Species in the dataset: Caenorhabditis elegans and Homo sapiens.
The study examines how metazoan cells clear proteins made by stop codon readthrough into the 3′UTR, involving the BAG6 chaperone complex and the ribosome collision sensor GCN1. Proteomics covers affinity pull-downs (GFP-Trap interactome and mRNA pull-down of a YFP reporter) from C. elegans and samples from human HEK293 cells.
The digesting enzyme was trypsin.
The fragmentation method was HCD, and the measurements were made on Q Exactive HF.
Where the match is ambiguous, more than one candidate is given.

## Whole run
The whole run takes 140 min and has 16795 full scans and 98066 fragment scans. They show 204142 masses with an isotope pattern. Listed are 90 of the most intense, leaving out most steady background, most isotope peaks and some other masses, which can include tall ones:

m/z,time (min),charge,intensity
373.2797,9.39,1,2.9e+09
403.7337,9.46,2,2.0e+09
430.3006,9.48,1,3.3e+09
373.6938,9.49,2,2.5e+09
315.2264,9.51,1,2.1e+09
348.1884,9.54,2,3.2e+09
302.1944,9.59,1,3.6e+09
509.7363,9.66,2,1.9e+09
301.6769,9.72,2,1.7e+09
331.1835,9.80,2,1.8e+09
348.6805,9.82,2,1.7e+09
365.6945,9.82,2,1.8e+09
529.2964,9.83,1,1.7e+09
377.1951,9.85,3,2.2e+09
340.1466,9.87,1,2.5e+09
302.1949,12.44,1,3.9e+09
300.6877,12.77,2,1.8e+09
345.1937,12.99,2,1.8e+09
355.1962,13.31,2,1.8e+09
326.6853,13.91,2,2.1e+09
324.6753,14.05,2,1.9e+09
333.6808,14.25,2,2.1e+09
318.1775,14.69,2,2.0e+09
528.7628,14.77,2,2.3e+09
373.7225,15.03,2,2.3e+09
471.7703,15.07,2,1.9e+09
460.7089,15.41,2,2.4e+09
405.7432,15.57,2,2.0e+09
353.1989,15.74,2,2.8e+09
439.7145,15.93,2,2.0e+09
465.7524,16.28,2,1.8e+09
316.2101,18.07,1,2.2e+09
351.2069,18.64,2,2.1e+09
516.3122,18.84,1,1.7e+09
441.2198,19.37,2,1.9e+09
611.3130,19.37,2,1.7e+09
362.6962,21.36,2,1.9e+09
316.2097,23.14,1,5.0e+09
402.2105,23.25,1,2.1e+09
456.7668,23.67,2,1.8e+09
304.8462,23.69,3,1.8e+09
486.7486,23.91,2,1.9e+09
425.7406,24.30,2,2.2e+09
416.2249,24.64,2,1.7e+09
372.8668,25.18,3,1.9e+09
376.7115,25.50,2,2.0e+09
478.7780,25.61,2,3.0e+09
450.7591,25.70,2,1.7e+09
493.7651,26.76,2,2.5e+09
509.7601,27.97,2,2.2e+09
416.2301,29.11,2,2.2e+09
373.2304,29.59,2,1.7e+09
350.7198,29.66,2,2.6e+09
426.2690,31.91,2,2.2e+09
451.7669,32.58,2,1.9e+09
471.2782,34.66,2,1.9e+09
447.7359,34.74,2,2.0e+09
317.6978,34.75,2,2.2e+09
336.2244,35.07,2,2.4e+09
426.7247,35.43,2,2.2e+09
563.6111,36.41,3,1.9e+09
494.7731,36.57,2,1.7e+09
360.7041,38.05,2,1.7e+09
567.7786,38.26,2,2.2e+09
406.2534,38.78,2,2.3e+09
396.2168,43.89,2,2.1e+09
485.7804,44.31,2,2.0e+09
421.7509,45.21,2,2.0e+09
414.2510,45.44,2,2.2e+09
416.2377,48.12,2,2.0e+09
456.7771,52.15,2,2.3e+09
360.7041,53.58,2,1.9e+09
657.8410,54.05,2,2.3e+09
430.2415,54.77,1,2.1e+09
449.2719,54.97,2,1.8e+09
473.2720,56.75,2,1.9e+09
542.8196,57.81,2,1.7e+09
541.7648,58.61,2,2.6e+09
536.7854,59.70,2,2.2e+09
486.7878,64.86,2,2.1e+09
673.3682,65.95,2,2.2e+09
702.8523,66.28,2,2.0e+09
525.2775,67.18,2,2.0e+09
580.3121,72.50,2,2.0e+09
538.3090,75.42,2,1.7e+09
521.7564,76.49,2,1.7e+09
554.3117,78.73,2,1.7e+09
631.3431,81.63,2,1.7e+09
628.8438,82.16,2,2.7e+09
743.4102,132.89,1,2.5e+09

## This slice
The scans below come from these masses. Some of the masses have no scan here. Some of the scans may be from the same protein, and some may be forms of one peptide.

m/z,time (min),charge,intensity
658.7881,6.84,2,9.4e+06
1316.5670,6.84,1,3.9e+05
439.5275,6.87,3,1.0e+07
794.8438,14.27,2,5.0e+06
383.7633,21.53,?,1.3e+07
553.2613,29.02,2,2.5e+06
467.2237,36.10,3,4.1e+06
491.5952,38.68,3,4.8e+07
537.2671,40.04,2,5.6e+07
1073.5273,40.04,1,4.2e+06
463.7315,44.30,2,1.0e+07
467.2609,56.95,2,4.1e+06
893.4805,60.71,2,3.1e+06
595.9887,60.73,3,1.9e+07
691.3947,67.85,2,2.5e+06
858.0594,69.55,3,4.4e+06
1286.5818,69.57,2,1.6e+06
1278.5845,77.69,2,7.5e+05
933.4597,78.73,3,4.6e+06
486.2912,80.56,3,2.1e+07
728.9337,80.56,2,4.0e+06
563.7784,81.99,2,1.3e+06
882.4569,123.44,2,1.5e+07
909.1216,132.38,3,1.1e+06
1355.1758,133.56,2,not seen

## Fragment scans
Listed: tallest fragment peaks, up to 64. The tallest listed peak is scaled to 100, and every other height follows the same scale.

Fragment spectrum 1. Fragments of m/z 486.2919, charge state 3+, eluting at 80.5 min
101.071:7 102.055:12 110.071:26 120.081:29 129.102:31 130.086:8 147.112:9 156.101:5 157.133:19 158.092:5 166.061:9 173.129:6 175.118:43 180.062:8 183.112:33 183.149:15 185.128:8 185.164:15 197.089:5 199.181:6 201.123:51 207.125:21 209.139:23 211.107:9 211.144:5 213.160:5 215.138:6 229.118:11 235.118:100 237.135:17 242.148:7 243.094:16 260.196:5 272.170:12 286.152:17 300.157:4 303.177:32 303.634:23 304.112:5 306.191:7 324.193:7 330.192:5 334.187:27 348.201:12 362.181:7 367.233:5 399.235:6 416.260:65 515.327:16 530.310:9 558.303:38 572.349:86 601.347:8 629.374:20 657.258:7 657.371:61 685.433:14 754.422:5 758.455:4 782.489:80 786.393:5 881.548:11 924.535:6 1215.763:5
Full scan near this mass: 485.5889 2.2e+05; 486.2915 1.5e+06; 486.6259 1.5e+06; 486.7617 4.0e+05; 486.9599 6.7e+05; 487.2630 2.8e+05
Peptide: EVLPHVPLGVIQR, firm
From: Lipid droplet-regulating VLDL assembly factor AUP1 (AUP1, Q9Y679, Homo sapiens)
Peak labels:
101.071,immonium Q
102.055,a1
110.071,immonium H
158.092,y1-NH3
175.118,y1
183.149,int(LP-CO)
185.164,int(VL-CO)
201.123,a2
207.125,int(PH-CO)
209.139,int(HV-CO)
211.107,b2-H2O
211.144,int(LP)
213.160,int(VL)
229.118,b2
235.118,int(PH)
237.135,int(HV)
242.148,int(IQ)
286.152,y2-NH3
303.177,y2
324.193,b3-H2O
334.187,int(PHV)
348.201,int(LPH)
367.233,int(VPLG)
399.235,y3-NH3
416.260,y3
515.327,y4
558.303,b5-H2O
572.349,y5
601.347,int(PHVPLG)
657.371,b6-H2O
685.433,y6
754.422,b7-H2O
782.489,y7
881.548,y8
924.535,b9-H2O

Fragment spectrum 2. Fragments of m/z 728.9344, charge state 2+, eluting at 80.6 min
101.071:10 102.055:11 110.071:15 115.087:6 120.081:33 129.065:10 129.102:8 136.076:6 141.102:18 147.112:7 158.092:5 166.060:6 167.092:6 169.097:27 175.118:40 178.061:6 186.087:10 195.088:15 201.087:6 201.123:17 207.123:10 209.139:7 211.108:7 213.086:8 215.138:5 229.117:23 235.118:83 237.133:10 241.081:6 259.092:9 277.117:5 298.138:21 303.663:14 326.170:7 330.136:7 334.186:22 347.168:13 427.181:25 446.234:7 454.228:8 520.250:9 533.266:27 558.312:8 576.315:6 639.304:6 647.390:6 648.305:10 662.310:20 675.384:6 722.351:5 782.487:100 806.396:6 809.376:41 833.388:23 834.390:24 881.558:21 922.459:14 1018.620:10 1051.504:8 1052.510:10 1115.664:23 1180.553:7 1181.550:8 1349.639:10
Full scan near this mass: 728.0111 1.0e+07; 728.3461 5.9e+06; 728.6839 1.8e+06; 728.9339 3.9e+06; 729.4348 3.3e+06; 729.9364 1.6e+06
Same neutral mass as scan 1, at another charge and at about the same time. The peaks in common include that scan's b2, y1, y7 and y8.
Peptide: EVLPHVPLGVIQR, firm
From: Lipid droplet-regulating VLDL assembly factor AUP1 (AUP1, Q9Y679, Homo sapiens)
Peak labels:
101.071,immonium Q
102.055,a1
110.071,immonium H
158.092,y1-NH3
175.118,y1
201.123,a2
211.108,b2-H2O
229.117,b2
334.186,int(PHV)
558.312,b5-H2O
576.315,b5
647.390,a6
675.384,b6
782.487,y7
881.558,y8
1018.620,y9
1115.664,y10
Probably co-isolated: GHPDLQGQPAEEIFESVGDR (3+), giving b2 195.088, y3 347.168, y4 446.234, b5 520.250, y5 533.266, b6 648.305, y6 662.310, y7 809.376, b8 833.388, y8 922.459, y9 1051.504, y10 1180.553

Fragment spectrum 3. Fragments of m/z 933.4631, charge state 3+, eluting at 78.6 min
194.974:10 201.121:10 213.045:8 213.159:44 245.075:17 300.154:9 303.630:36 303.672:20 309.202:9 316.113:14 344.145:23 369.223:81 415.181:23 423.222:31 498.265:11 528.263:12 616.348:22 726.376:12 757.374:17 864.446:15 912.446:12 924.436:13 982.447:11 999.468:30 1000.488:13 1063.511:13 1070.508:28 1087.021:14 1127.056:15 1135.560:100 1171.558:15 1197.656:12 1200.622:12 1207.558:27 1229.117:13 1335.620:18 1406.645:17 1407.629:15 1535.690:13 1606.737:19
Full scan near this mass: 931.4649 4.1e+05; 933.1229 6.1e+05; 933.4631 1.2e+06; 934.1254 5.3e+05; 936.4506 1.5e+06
Peptide: unknown

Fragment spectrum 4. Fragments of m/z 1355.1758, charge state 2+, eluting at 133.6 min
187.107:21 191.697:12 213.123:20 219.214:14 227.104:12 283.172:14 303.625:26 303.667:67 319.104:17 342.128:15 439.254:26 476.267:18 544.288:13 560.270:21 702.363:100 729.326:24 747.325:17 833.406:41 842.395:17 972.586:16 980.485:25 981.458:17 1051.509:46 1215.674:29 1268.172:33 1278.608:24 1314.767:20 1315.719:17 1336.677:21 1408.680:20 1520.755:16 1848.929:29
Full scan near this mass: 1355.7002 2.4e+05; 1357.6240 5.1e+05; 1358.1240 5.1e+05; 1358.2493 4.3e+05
Peptide: TGC(cam)VDLTITNLLEGAVAFMPEDITK with an M+1 precursor, good
From: Lipid droplet-regulating VLDL assembly factor AUP1 (AUP1, Q9Y679, Homo sapiens)
Peak labels:
319.104,b3
342.128,int(PED)
476.267,y4
702.363,y6
729.326,b7-H2O
747.325,b7
833.406,y7
842.395,b8-H2O
980.485,y8
1051.509,y9
1278.608,y12
1520.755,y14
1848.929,y17

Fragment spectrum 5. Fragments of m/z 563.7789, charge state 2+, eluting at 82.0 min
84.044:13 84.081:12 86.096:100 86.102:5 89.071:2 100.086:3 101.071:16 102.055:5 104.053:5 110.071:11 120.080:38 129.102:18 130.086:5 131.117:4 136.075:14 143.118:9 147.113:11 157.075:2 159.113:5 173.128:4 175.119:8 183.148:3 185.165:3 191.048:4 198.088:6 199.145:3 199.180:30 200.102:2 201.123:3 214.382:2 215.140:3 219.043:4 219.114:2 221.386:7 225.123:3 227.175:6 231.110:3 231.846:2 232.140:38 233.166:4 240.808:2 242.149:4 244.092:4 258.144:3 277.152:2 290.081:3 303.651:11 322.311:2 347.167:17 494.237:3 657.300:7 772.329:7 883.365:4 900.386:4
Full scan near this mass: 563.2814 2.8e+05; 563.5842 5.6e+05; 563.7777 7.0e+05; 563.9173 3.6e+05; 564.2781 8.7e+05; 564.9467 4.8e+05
Peptide: LLQDYFN(deam)GR, firm
From: Heat shock 70 kDa protein 1-like (HSPA1L, P34931, Homo sapiens)
Peak labels:
84.044,immonium Q-NH3
86.096,immonium L/I
101.071,immonium Q
120.080,immonium F
136.075,immonium Y
175.119,y1
199.180,a2
227.175,b2
232.140,y2
242.149,int(LQ)
244.092,int(QD)
347.167,y3
494.237,y4
657.300,y5
772.329,y6
883.365,y7-NH3
900.386,y7

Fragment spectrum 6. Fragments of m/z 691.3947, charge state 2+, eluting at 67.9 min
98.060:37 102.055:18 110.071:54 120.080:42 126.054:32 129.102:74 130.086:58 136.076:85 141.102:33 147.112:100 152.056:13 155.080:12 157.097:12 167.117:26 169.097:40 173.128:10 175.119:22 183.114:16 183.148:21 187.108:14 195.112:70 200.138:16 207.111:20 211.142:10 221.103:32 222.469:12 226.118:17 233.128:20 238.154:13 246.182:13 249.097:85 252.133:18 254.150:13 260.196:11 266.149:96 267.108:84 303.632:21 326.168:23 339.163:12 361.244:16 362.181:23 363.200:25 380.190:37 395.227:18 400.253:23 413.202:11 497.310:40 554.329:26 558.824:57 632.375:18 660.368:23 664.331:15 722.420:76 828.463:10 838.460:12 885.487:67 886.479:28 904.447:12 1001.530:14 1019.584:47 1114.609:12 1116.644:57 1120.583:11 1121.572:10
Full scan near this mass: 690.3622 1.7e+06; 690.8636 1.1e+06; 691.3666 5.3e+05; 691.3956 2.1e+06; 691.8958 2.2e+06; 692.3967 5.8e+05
Peptide: PPAPPSLPAGPPGVK, firm
From: Splicing factor 3A subunit 2 (SF3A2, Q15428, Homo sapiens)
Peak labels:
129.102,y1-H2O
130.086,y1-NH3
141.102,int(PA-CO)
147.112,y1
155.080,int(GP)
157.097,int(GV)
167.117,a2
169.097,int(PA)
183.148,int(LP-CO)
195.112,b2
211.142,int(LP)
226.118,int(PAG)
238.154,a3
246.182,y2
252.133,int(GPP)
254.150,int(PGV)
266.149,b3
363.200,b4
395.227,int(PPSL)
400.253,y4
497.310,y5
554.329,y6
558.824,y12^2+
632.375,a7
660.368,b7
722.420,y8
828.463,b9
885.487,b10
1019.584,y11
1116.644,y12

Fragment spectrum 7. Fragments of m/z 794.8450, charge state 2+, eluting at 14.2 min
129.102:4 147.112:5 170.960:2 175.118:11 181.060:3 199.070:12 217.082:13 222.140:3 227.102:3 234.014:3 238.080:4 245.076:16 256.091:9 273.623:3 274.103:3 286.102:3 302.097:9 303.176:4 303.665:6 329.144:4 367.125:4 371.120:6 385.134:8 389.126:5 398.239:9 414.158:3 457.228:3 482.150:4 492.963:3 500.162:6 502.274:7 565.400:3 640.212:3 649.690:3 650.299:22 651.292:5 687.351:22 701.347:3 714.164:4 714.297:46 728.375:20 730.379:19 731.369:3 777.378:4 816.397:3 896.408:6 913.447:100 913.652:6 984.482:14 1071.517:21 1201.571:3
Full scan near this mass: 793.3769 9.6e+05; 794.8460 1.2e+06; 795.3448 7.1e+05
Peptide: N(deam)EGSESAPEGQAQQR, firm
From: Y-box-binding protein 1 (YBX1, P67809, Homo sapiens)
Peak labels:
175.118,y1
217.082,a2
227.102,int(PE)
245.076,b2
274.103,a3
302.097,b3
303.176,y2
371.120,b4-H2O
389.126,b4
457.228,y8^2+
500.162,b5-H2O
502.274,y4
687.351,y6
816.397,y7
913.447,y8
984.482,y9
1071.517,y10

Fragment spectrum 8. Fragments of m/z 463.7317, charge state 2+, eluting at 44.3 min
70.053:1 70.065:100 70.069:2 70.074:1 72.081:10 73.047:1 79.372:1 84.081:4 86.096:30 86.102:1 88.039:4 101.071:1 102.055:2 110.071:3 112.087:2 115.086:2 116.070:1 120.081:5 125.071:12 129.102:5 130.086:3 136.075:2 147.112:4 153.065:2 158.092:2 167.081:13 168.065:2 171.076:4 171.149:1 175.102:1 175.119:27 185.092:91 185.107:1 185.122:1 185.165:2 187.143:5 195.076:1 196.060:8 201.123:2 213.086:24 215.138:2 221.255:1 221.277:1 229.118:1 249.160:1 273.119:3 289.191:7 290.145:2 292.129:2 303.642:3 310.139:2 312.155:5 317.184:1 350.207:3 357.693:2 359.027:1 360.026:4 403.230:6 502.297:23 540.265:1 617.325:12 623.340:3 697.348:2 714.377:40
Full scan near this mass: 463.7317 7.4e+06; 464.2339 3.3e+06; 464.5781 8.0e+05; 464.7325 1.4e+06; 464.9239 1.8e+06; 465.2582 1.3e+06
Peptide: DPPDVLDR, firm
From: Interleukin enhancer-binding factor 3 (ILF3, Q12906, Homo sapiens) (or a close relative)
Peak labels:
70.065,immonium P
72.081,immonium V
86.096,immonium L/I
88.039,a1
112.087,immonium R-NH3
158.092,y1-NH3
175.119,y1
185.092,a2
195.076,b2-H2O
201.123,int(LD-CO)
213.086,b2
229.118,int(LD)
273.119,y2-NH3
290.145,y2
292.129,b3-H2O
310.139,b3
312.155,int(PDV)
357.693,y6^2+
403.230,y3
502.297,y4
540.265,int(PDVLD)
617.325,y5
697.348,y6-NH3
714.377,y6

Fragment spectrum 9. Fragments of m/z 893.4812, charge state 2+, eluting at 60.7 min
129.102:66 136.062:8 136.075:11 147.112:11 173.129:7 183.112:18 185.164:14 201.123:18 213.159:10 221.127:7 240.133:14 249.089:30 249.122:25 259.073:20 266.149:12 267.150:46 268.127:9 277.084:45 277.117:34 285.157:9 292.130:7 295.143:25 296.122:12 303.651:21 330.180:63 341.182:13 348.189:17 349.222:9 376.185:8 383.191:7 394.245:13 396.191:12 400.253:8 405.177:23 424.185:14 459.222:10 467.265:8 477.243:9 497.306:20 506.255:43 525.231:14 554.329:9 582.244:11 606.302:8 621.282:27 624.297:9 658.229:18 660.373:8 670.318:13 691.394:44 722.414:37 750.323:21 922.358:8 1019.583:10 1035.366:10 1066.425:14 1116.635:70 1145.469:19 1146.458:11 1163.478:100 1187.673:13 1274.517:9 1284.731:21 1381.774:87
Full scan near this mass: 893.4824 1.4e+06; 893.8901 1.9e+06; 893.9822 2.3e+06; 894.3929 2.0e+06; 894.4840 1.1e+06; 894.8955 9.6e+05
Relative to scan 6, this peptide measures about 404.17 Da heavier. The peaks in common include scan 6's y1, y4, y5, y6, y8, y11 and y12. Moved by the same mass: that scan's b3 to 670.318 (b6 here).
Peptide: M(ox)EKPPAPPSLPAGPPGVK, firm
From: Splicing factor 3A subunit 2 (SF3A2, Q15428, Homo sapiens)
Peak labels:
129.102,y1-H2O
147.112,y1
249.089,a2
259.073,b2-H2O
266.149,int(PPA)
277.084,b2
341.182,b3-CH4SO
394.245,int(KPPA)
400.253,y4
405.177,b3
477.243,int(PAGPPG)
497.306,y5
554.329,y6
670.318,b6
691.394,y15^2+
722.414,y8
1019.583,y11
1116.635,y12
1187.673,y13
1284.731,y14
1381.774,y15

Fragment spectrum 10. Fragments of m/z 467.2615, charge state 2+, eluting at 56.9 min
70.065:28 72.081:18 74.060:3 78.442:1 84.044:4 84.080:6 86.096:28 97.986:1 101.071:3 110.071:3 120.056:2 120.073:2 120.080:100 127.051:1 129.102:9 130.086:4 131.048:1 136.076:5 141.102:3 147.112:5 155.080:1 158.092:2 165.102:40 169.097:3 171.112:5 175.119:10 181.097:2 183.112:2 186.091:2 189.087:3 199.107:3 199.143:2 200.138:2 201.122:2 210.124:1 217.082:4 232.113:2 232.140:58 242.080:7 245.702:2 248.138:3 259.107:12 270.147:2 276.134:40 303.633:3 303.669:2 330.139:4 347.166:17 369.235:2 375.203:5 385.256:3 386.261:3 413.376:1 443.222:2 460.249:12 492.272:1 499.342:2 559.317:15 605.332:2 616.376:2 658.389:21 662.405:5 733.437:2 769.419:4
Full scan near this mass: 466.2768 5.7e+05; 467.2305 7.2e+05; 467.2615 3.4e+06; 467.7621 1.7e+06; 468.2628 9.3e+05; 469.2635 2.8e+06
Peptide: FQVVIN(deam)GR, firm
From: Double-stranded RNA-specific adenosine deaminase (ADAR, P55265, Homo sapiens)
Peak labels:
72.081,immonium V
84.044,immonium Q-NH3
86.096,immonium L/I
101.071,immonium Q
120.080,immonium F
158.092,y1-NH3
175.119,y1
199.143,int(VV)
232.140,y2
248.138,a2
259.107,b2-NH3
276.134,b2
330.139,y3-NH3
347.166,y3
375.203,b3
443.222,y4-NH3
460.249,y4
559.317,y5
658.389,y6
769.419,y7-NH3

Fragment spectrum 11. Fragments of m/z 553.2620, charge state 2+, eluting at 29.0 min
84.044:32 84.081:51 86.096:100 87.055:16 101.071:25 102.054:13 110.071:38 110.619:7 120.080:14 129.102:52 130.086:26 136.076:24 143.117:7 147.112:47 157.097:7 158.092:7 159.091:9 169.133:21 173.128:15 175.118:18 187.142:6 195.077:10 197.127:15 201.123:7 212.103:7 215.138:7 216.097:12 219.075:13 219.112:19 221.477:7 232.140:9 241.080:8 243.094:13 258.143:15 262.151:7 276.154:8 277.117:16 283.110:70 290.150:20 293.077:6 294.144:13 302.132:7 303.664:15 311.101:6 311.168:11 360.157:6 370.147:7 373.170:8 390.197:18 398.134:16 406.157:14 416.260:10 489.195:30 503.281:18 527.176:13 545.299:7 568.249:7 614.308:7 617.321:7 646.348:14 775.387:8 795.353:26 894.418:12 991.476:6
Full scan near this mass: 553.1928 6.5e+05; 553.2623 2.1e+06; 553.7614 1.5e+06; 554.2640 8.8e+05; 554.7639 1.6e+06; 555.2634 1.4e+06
Peptide: NPVM(diox)ELNEK, good
From: Interleukin enhancer-binding factor 3 (ILF3, Q12906, Homo sapiens) (or a close relative)
Peak labels:
84.044,immonium E-H2O
84.081,immonium K-NH3
86.096,immonium L/I
87.055,a1
102.054,immonium E
129.102,y1-H2O
130.086,y1-NH3
147.112,y1
195.077,b2-NH3
212.103,b2
258.143,y2-H2O
276.154,y2
294.144,b3-NH3
311.168,b3
360.157,int(PVM(diox))
373.170,y3-NH3
390.197,y3
503.281,y4
614.308,y5-H2O
795.353,y6
894.418,y7
991.476,y8

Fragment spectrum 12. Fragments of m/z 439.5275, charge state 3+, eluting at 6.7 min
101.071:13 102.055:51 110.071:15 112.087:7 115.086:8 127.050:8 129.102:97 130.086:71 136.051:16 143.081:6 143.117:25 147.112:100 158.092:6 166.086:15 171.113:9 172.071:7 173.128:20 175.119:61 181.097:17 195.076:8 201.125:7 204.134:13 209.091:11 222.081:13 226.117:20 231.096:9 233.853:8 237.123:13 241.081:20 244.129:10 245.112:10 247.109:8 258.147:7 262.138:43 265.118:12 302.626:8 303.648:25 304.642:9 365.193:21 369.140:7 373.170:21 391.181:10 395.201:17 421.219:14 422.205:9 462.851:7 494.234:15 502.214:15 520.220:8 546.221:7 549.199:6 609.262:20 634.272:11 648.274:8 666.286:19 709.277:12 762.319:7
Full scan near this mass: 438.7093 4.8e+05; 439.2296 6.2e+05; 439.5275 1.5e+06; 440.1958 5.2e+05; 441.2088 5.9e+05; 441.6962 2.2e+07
Peptide: QPREDGNEEDK, firm
From: Y-box-binding protein 1 (YBX1, P67809, Homo sapiens)
Peak labels:
101.071,a1
102.055,immonium E
112.087,immonium R-NH3
129.102,y1-H2O
130.086,y1-NH3
147.112,y1
172.071,int(GN)
209.091,b2-NH3
226.117,b2
244.129,y2-H2O
245.112,y2-NH3
262.138,y2
304.642,b5-H2O^2+
365.193,b3-NH3
373.170,y3-H2O
391.181,y3
494.234,b4-NH3
502.214,y4-H2O
520.220,y4
609.262,b5-NH3
634.272,y5
666.286,b6-NH3

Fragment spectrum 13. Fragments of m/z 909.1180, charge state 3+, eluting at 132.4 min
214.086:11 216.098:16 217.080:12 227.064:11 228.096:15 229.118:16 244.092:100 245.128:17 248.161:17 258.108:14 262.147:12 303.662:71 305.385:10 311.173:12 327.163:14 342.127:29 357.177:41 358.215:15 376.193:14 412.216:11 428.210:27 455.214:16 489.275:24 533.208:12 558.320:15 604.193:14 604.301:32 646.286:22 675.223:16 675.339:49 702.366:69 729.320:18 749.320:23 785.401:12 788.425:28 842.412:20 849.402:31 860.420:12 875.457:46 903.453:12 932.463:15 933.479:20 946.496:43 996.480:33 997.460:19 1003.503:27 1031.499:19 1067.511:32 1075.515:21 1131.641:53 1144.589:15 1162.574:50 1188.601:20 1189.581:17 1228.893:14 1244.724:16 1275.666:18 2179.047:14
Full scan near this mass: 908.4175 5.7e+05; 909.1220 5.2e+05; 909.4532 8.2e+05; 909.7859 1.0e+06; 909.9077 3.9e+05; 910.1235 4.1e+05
Peptide: TGC(cam)VDLTITNLLEGAVAFM(ox)PEDITK with an M+1 precursor, good
From: Lipid droplet-regulating VLDL assembly factor AUP1 (AUP1, Q9Y679, Homo sapiens)
Peak labels:
248.161,y2
258.108,int(EGA)
357.177,int(EGAV)
455.214,int(PEDI)
533.208,b5
646.286,b6
702.366,y6
729.320,b7-H2O
785.401,y7-CH4SO
842.412,b8-H2O
849.402,y7
860.420,b8
996.480,y8
1067.511,y9
1075.515,b10
1188.601,b11

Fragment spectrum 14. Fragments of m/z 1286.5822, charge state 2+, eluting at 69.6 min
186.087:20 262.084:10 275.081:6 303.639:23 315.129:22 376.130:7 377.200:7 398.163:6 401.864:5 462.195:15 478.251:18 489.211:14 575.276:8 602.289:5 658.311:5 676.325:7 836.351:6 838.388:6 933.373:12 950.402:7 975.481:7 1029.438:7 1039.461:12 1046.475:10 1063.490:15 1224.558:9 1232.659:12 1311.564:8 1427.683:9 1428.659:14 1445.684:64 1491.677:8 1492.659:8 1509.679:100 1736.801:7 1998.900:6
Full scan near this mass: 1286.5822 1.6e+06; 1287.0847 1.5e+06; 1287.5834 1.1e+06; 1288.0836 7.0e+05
Peptide: NAEFLTC(cam)NIPTSNASNNM(ox)VTTEK, firm
From: Double-stranded RNA-specific adenosine deaminase (ADAR, P55265, Homo sapiens)
Peak labels:
186.087,b2
262.084,int(TC(cam))
275.081,int(C(cam)N)
315.129,b3
377.200,y3
462.195,b4
478.251,y4
489.211,int(LTC(cam)N)
575.276,b5
658.311,b6-H2O
676.325,b6
836.351,b7
838.388,y7
933.373,b8-NH3
950.402,b8
1039.461,y9
1046.475,b9-NH3
1063.490,b9
1224.558,y11
1311.564,y12
1445.684,y14-CH4SO
1491.677,y14-H2O
1492.659,y14-NH3
1509.679,y14
1736.801,y16

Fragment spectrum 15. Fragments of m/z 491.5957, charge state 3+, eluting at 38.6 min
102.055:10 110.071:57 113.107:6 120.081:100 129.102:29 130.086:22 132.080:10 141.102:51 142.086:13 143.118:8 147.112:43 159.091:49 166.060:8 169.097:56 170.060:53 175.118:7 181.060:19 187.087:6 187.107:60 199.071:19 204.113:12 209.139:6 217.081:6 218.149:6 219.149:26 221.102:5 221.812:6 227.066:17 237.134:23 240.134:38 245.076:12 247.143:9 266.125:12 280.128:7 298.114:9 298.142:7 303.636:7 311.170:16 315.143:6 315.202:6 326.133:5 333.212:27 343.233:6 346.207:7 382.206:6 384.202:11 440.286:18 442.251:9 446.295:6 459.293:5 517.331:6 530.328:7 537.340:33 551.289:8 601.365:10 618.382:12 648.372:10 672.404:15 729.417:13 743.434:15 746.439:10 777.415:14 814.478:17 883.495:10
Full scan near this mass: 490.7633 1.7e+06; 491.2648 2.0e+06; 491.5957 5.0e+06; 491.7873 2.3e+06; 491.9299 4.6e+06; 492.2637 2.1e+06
Peptide: EDVFVHQTAIK(cm)K, fair
From: Y-box-binding protein 1 (YBX1, P67809, Homo sapiens) (or a close relative), if the peptide is right
Peak labels:
102.055,a1
110.071,immonium H
120.081,immonium F
129.102,y1-H2O
130.086,y1-NH3
147.112,y1
217.081,a2
227.066,b2-H2O
245.076,b2
315.202,y2-H2O
326.133,b3-H2O
333.212,y2
384.202,int(FVH)
442.251,y7^2+
446.295,y3
517.331,y4
618.382,y5
729.417,y6-NH3
746.439,y6
883.495,y7

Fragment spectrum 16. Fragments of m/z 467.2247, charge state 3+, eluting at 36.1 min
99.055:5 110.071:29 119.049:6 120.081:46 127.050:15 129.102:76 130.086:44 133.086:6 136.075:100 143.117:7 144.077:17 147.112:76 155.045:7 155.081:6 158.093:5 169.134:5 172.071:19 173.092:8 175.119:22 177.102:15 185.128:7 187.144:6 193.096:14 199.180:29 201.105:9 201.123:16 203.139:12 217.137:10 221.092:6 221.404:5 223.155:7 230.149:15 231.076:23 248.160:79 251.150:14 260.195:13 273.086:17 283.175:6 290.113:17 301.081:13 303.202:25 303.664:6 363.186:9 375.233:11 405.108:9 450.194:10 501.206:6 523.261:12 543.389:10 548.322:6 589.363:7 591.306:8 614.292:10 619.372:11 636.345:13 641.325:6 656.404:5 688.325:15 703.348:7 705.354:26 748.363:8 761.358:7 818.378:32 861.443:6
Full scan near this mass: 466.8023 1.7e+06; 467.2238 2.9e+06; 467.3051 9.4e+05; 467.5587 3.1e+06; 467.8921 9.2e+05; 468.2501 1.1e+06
Peptide: NGYGFINRN(deam)DTK, tentative; else NGYGFIN(deam)RNDTK, speculative
From: Y-box-binding protein 1 (YBX1, P67809, Homo sapiens) (or a close relative)
Peak labels, assuming the first:
120.081,immonium F
129.102,y1-H2O
130.086,y1-NH3
136.075,immonium Y
144.077,a2
147.112,y1
155.045,b2-NH3
172.071,b2
173.092,y3-H2O^2+
230.149,y2-H2O
248.160,y2
363.186,y3
501.206,int(NRN(deam)D)
748.363,y6
861.443,y7

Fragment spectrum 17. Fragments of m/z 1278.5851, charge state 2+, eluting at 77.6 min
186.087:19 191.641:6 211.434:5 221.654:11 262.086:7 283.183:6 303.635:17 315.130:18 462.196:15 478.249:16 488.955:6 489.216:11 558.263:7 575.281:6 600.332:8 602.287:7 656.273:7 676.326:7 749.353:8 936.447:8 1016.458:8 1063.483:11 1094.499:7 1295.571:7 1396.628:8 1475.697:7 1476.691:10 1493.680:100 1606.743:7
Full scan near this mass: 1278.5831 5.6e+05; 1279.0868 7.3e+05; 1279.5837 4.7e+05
Compared with scan 14, this peptide measures about 15.99 Da lighter. Recurring here: that scan's b2, b3, b4, b5, b6, b9 and y4. Shifted by that mass: that scan's y12 to 1295.571, y14 to 1493.680.
Peptide: NAEFLTC(cam)NIPTSNASNNMVTTEK, firm
From: Double-stranded RNA-specific adenosine deaminase (ADAR, P55265, Homo sapiens)
Peak labels:
186.087,b2
262.086,int(TC(cam))
315.130,b3
462.196,b4
478.249,y4
558.263,b5-NH3
575.281,b5
676.326,b6
936.447,y8
1063.483,b9
1094.499,y10
1295.571,y12
1396.628,y13
1475.697,y14-H2O
1476.691,y14-H2O M+1
1493.680,y14
1606.743,y15

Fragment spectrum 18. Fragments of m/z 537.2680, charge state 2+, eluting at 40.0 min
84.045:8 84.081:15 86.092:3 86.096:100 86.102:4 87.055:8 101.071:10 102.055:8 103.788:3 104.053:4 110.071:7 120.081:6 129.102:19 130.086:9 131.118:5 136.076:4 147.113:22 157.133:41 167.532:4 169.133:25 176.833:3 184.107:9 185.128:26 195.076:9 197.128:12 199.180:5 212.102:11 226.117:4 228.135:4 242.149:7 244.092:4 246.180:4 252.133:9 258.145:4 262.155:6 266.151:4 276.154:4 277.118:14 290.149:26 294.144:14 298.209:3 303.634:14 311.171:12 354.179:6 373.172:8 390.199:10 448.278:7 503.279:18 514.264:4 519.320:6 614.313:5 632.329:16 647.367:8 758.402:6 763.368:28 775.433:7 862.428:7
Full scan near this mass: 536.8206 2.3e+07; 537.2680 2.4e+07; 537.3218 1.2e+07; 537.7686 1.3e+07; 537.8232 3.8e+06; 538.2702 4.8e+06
Compared with scan 11, this peptide measures about 31.99 Da lighter. Recurring here: that scan's b2, b3, y1, y2, y3 and y4. Shifted by that mass: scan 11's y6 to 763.368, y7 to 862.428.
Peptide: NPVMELNEK, firm
From: Interleukin enhancer-binding factor 3 (ILF3, Q12906, Homo sapiens) (or a close relative)
Peak labels:
84.045,immonium E-H2O
84.081,immonium K-NH3
86.096,immonium L/I
87.055,a1
102.055,immonium E
104.053,immonium M
129.102,y1-H2O
130.086,y1-NH3
147.113,y1
169.133,int(PV-CO)
184.107,a2
195.076,b2-NH3
197.128,int(PV)
212.102,b2
228.135,int(LN)
244.092,int(NE)
258.145,y2-H2O
276.154,y2
294.144,b3-NH3
311.171,b3
373.172,y3-NH3
390.199,y3
503.279,y4
614.313,y5-H2O
632.329,y5
763.368,y6
862.428,y7

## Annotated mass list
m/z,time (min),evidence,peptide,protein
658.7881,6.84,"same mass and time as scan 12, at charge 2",QPREDGNEEDK,YBX1
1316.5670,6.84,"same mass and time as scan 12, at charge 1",QPREDGNEEDK,YBX1
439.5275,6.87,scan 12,QPREDGNEEDK,YBX1
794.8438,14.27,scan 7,N(deam)EGSESAPEGQAQQR,YBX1
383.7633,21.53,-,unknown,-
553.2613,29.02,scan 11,NPVM(diox)ELNEK,ILF3 (or a close relative)
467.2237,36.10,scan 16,NGYGFINRN(deam)DTK (site uncertain),YBX1 (or a close relative)
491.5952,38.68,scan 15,EDVFVHQTAIK(cm)K (uncertain),"YBX1 (or a close relative), if the peptide is right"
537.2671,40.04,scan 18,NPVMELNEK,ILF3 (or a close relative)
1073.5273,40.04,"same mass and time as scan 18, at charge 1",NPVMELNEK,ILF3 (or a close relative)
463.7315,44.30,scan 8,DPPDVLDR,ILF3 (or a close relative)
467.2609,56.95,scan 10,FQVVIN(deam)GR,ADAR
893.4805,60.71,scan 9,M(ox)EKPPAPPSLPAGPPGVK,SF3A2
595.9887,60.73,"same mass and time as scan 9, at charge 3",M(ox)EKPPAPPSLPAGPPGVK,SF3A2
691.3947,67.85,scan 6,PPAPPSLPAGPPGVK,SF3A2
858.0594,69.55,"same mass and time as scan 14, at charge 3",NAEFLTC(cam)NIPTSNASNNM(ox)VTTEK,ADAR
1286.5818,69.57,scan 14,NAEFLTC(cam)NIPTSNASNNM(ox)VTTEK,ADAR
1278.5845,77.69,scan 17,NAEFLTC(cam)NIPTSNASNNMVTTEK,ADAR
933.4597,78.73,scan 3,unknown,-
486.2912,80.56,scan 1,EVLPHVPLGVIQR,AUP1
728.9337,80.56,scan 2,EVLPHVPLGVIQR,AUP1
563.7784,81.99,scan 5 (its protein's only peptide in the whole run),LLQDYFN(deam)GR,HSPA1L (rests on one peptide)
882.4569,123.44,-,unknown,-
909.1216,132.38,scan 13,TGC(cam)VDLTITNLLEGAVAFM(ox)PEDITK with an M+1 precursor,AUP1
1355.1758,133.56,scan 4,TGC(cam)VDLTITNLLEGAVAFMPEDITK with an M+1 precursor,AUP1

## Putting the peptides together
- Scans 1, 2, 4 and 13: 2 peptides of Lipid droplet-regulating VLDL assembly factor AUP1 (AUP1, Q9Y679, Homo sapiens). These scans cover residues 306-318 and 323-347 of its 410 residues.
- Scans 6 and 9: 2 peptides of Splicing factor 3A subunit 2 (SF3A2, Q15428, Homo sapiens). These scans cover residues 214-231 of its 464 residues.
- Scans 7, 12 and 16: 3 peptides of Y-box-binding protein 1 (YBX1, P67809, Homo sapiens). These scans cover residues 70-81, 171-185 and 254-264 of its 324 residues. 1 of the peptides could also come from a close relative. Scan 15 may belong here too.
- Scans 8, 11 and 18: 2 peptides of Interleukin enhancer-binding factor 3 (ILF3, Q12906, Homo sapiens). These scans cover residues 193-200 and 527-535 of its 894 residues. Each could also come from a close relative.
- Scans 10, 14 and 17: 2 peptides of Double-stranded RNA-specific adenosine deaminase (ADAR, P55265, Homo sapiens). These scans cover residues 386-408 and 537-544 of its 1226 residues.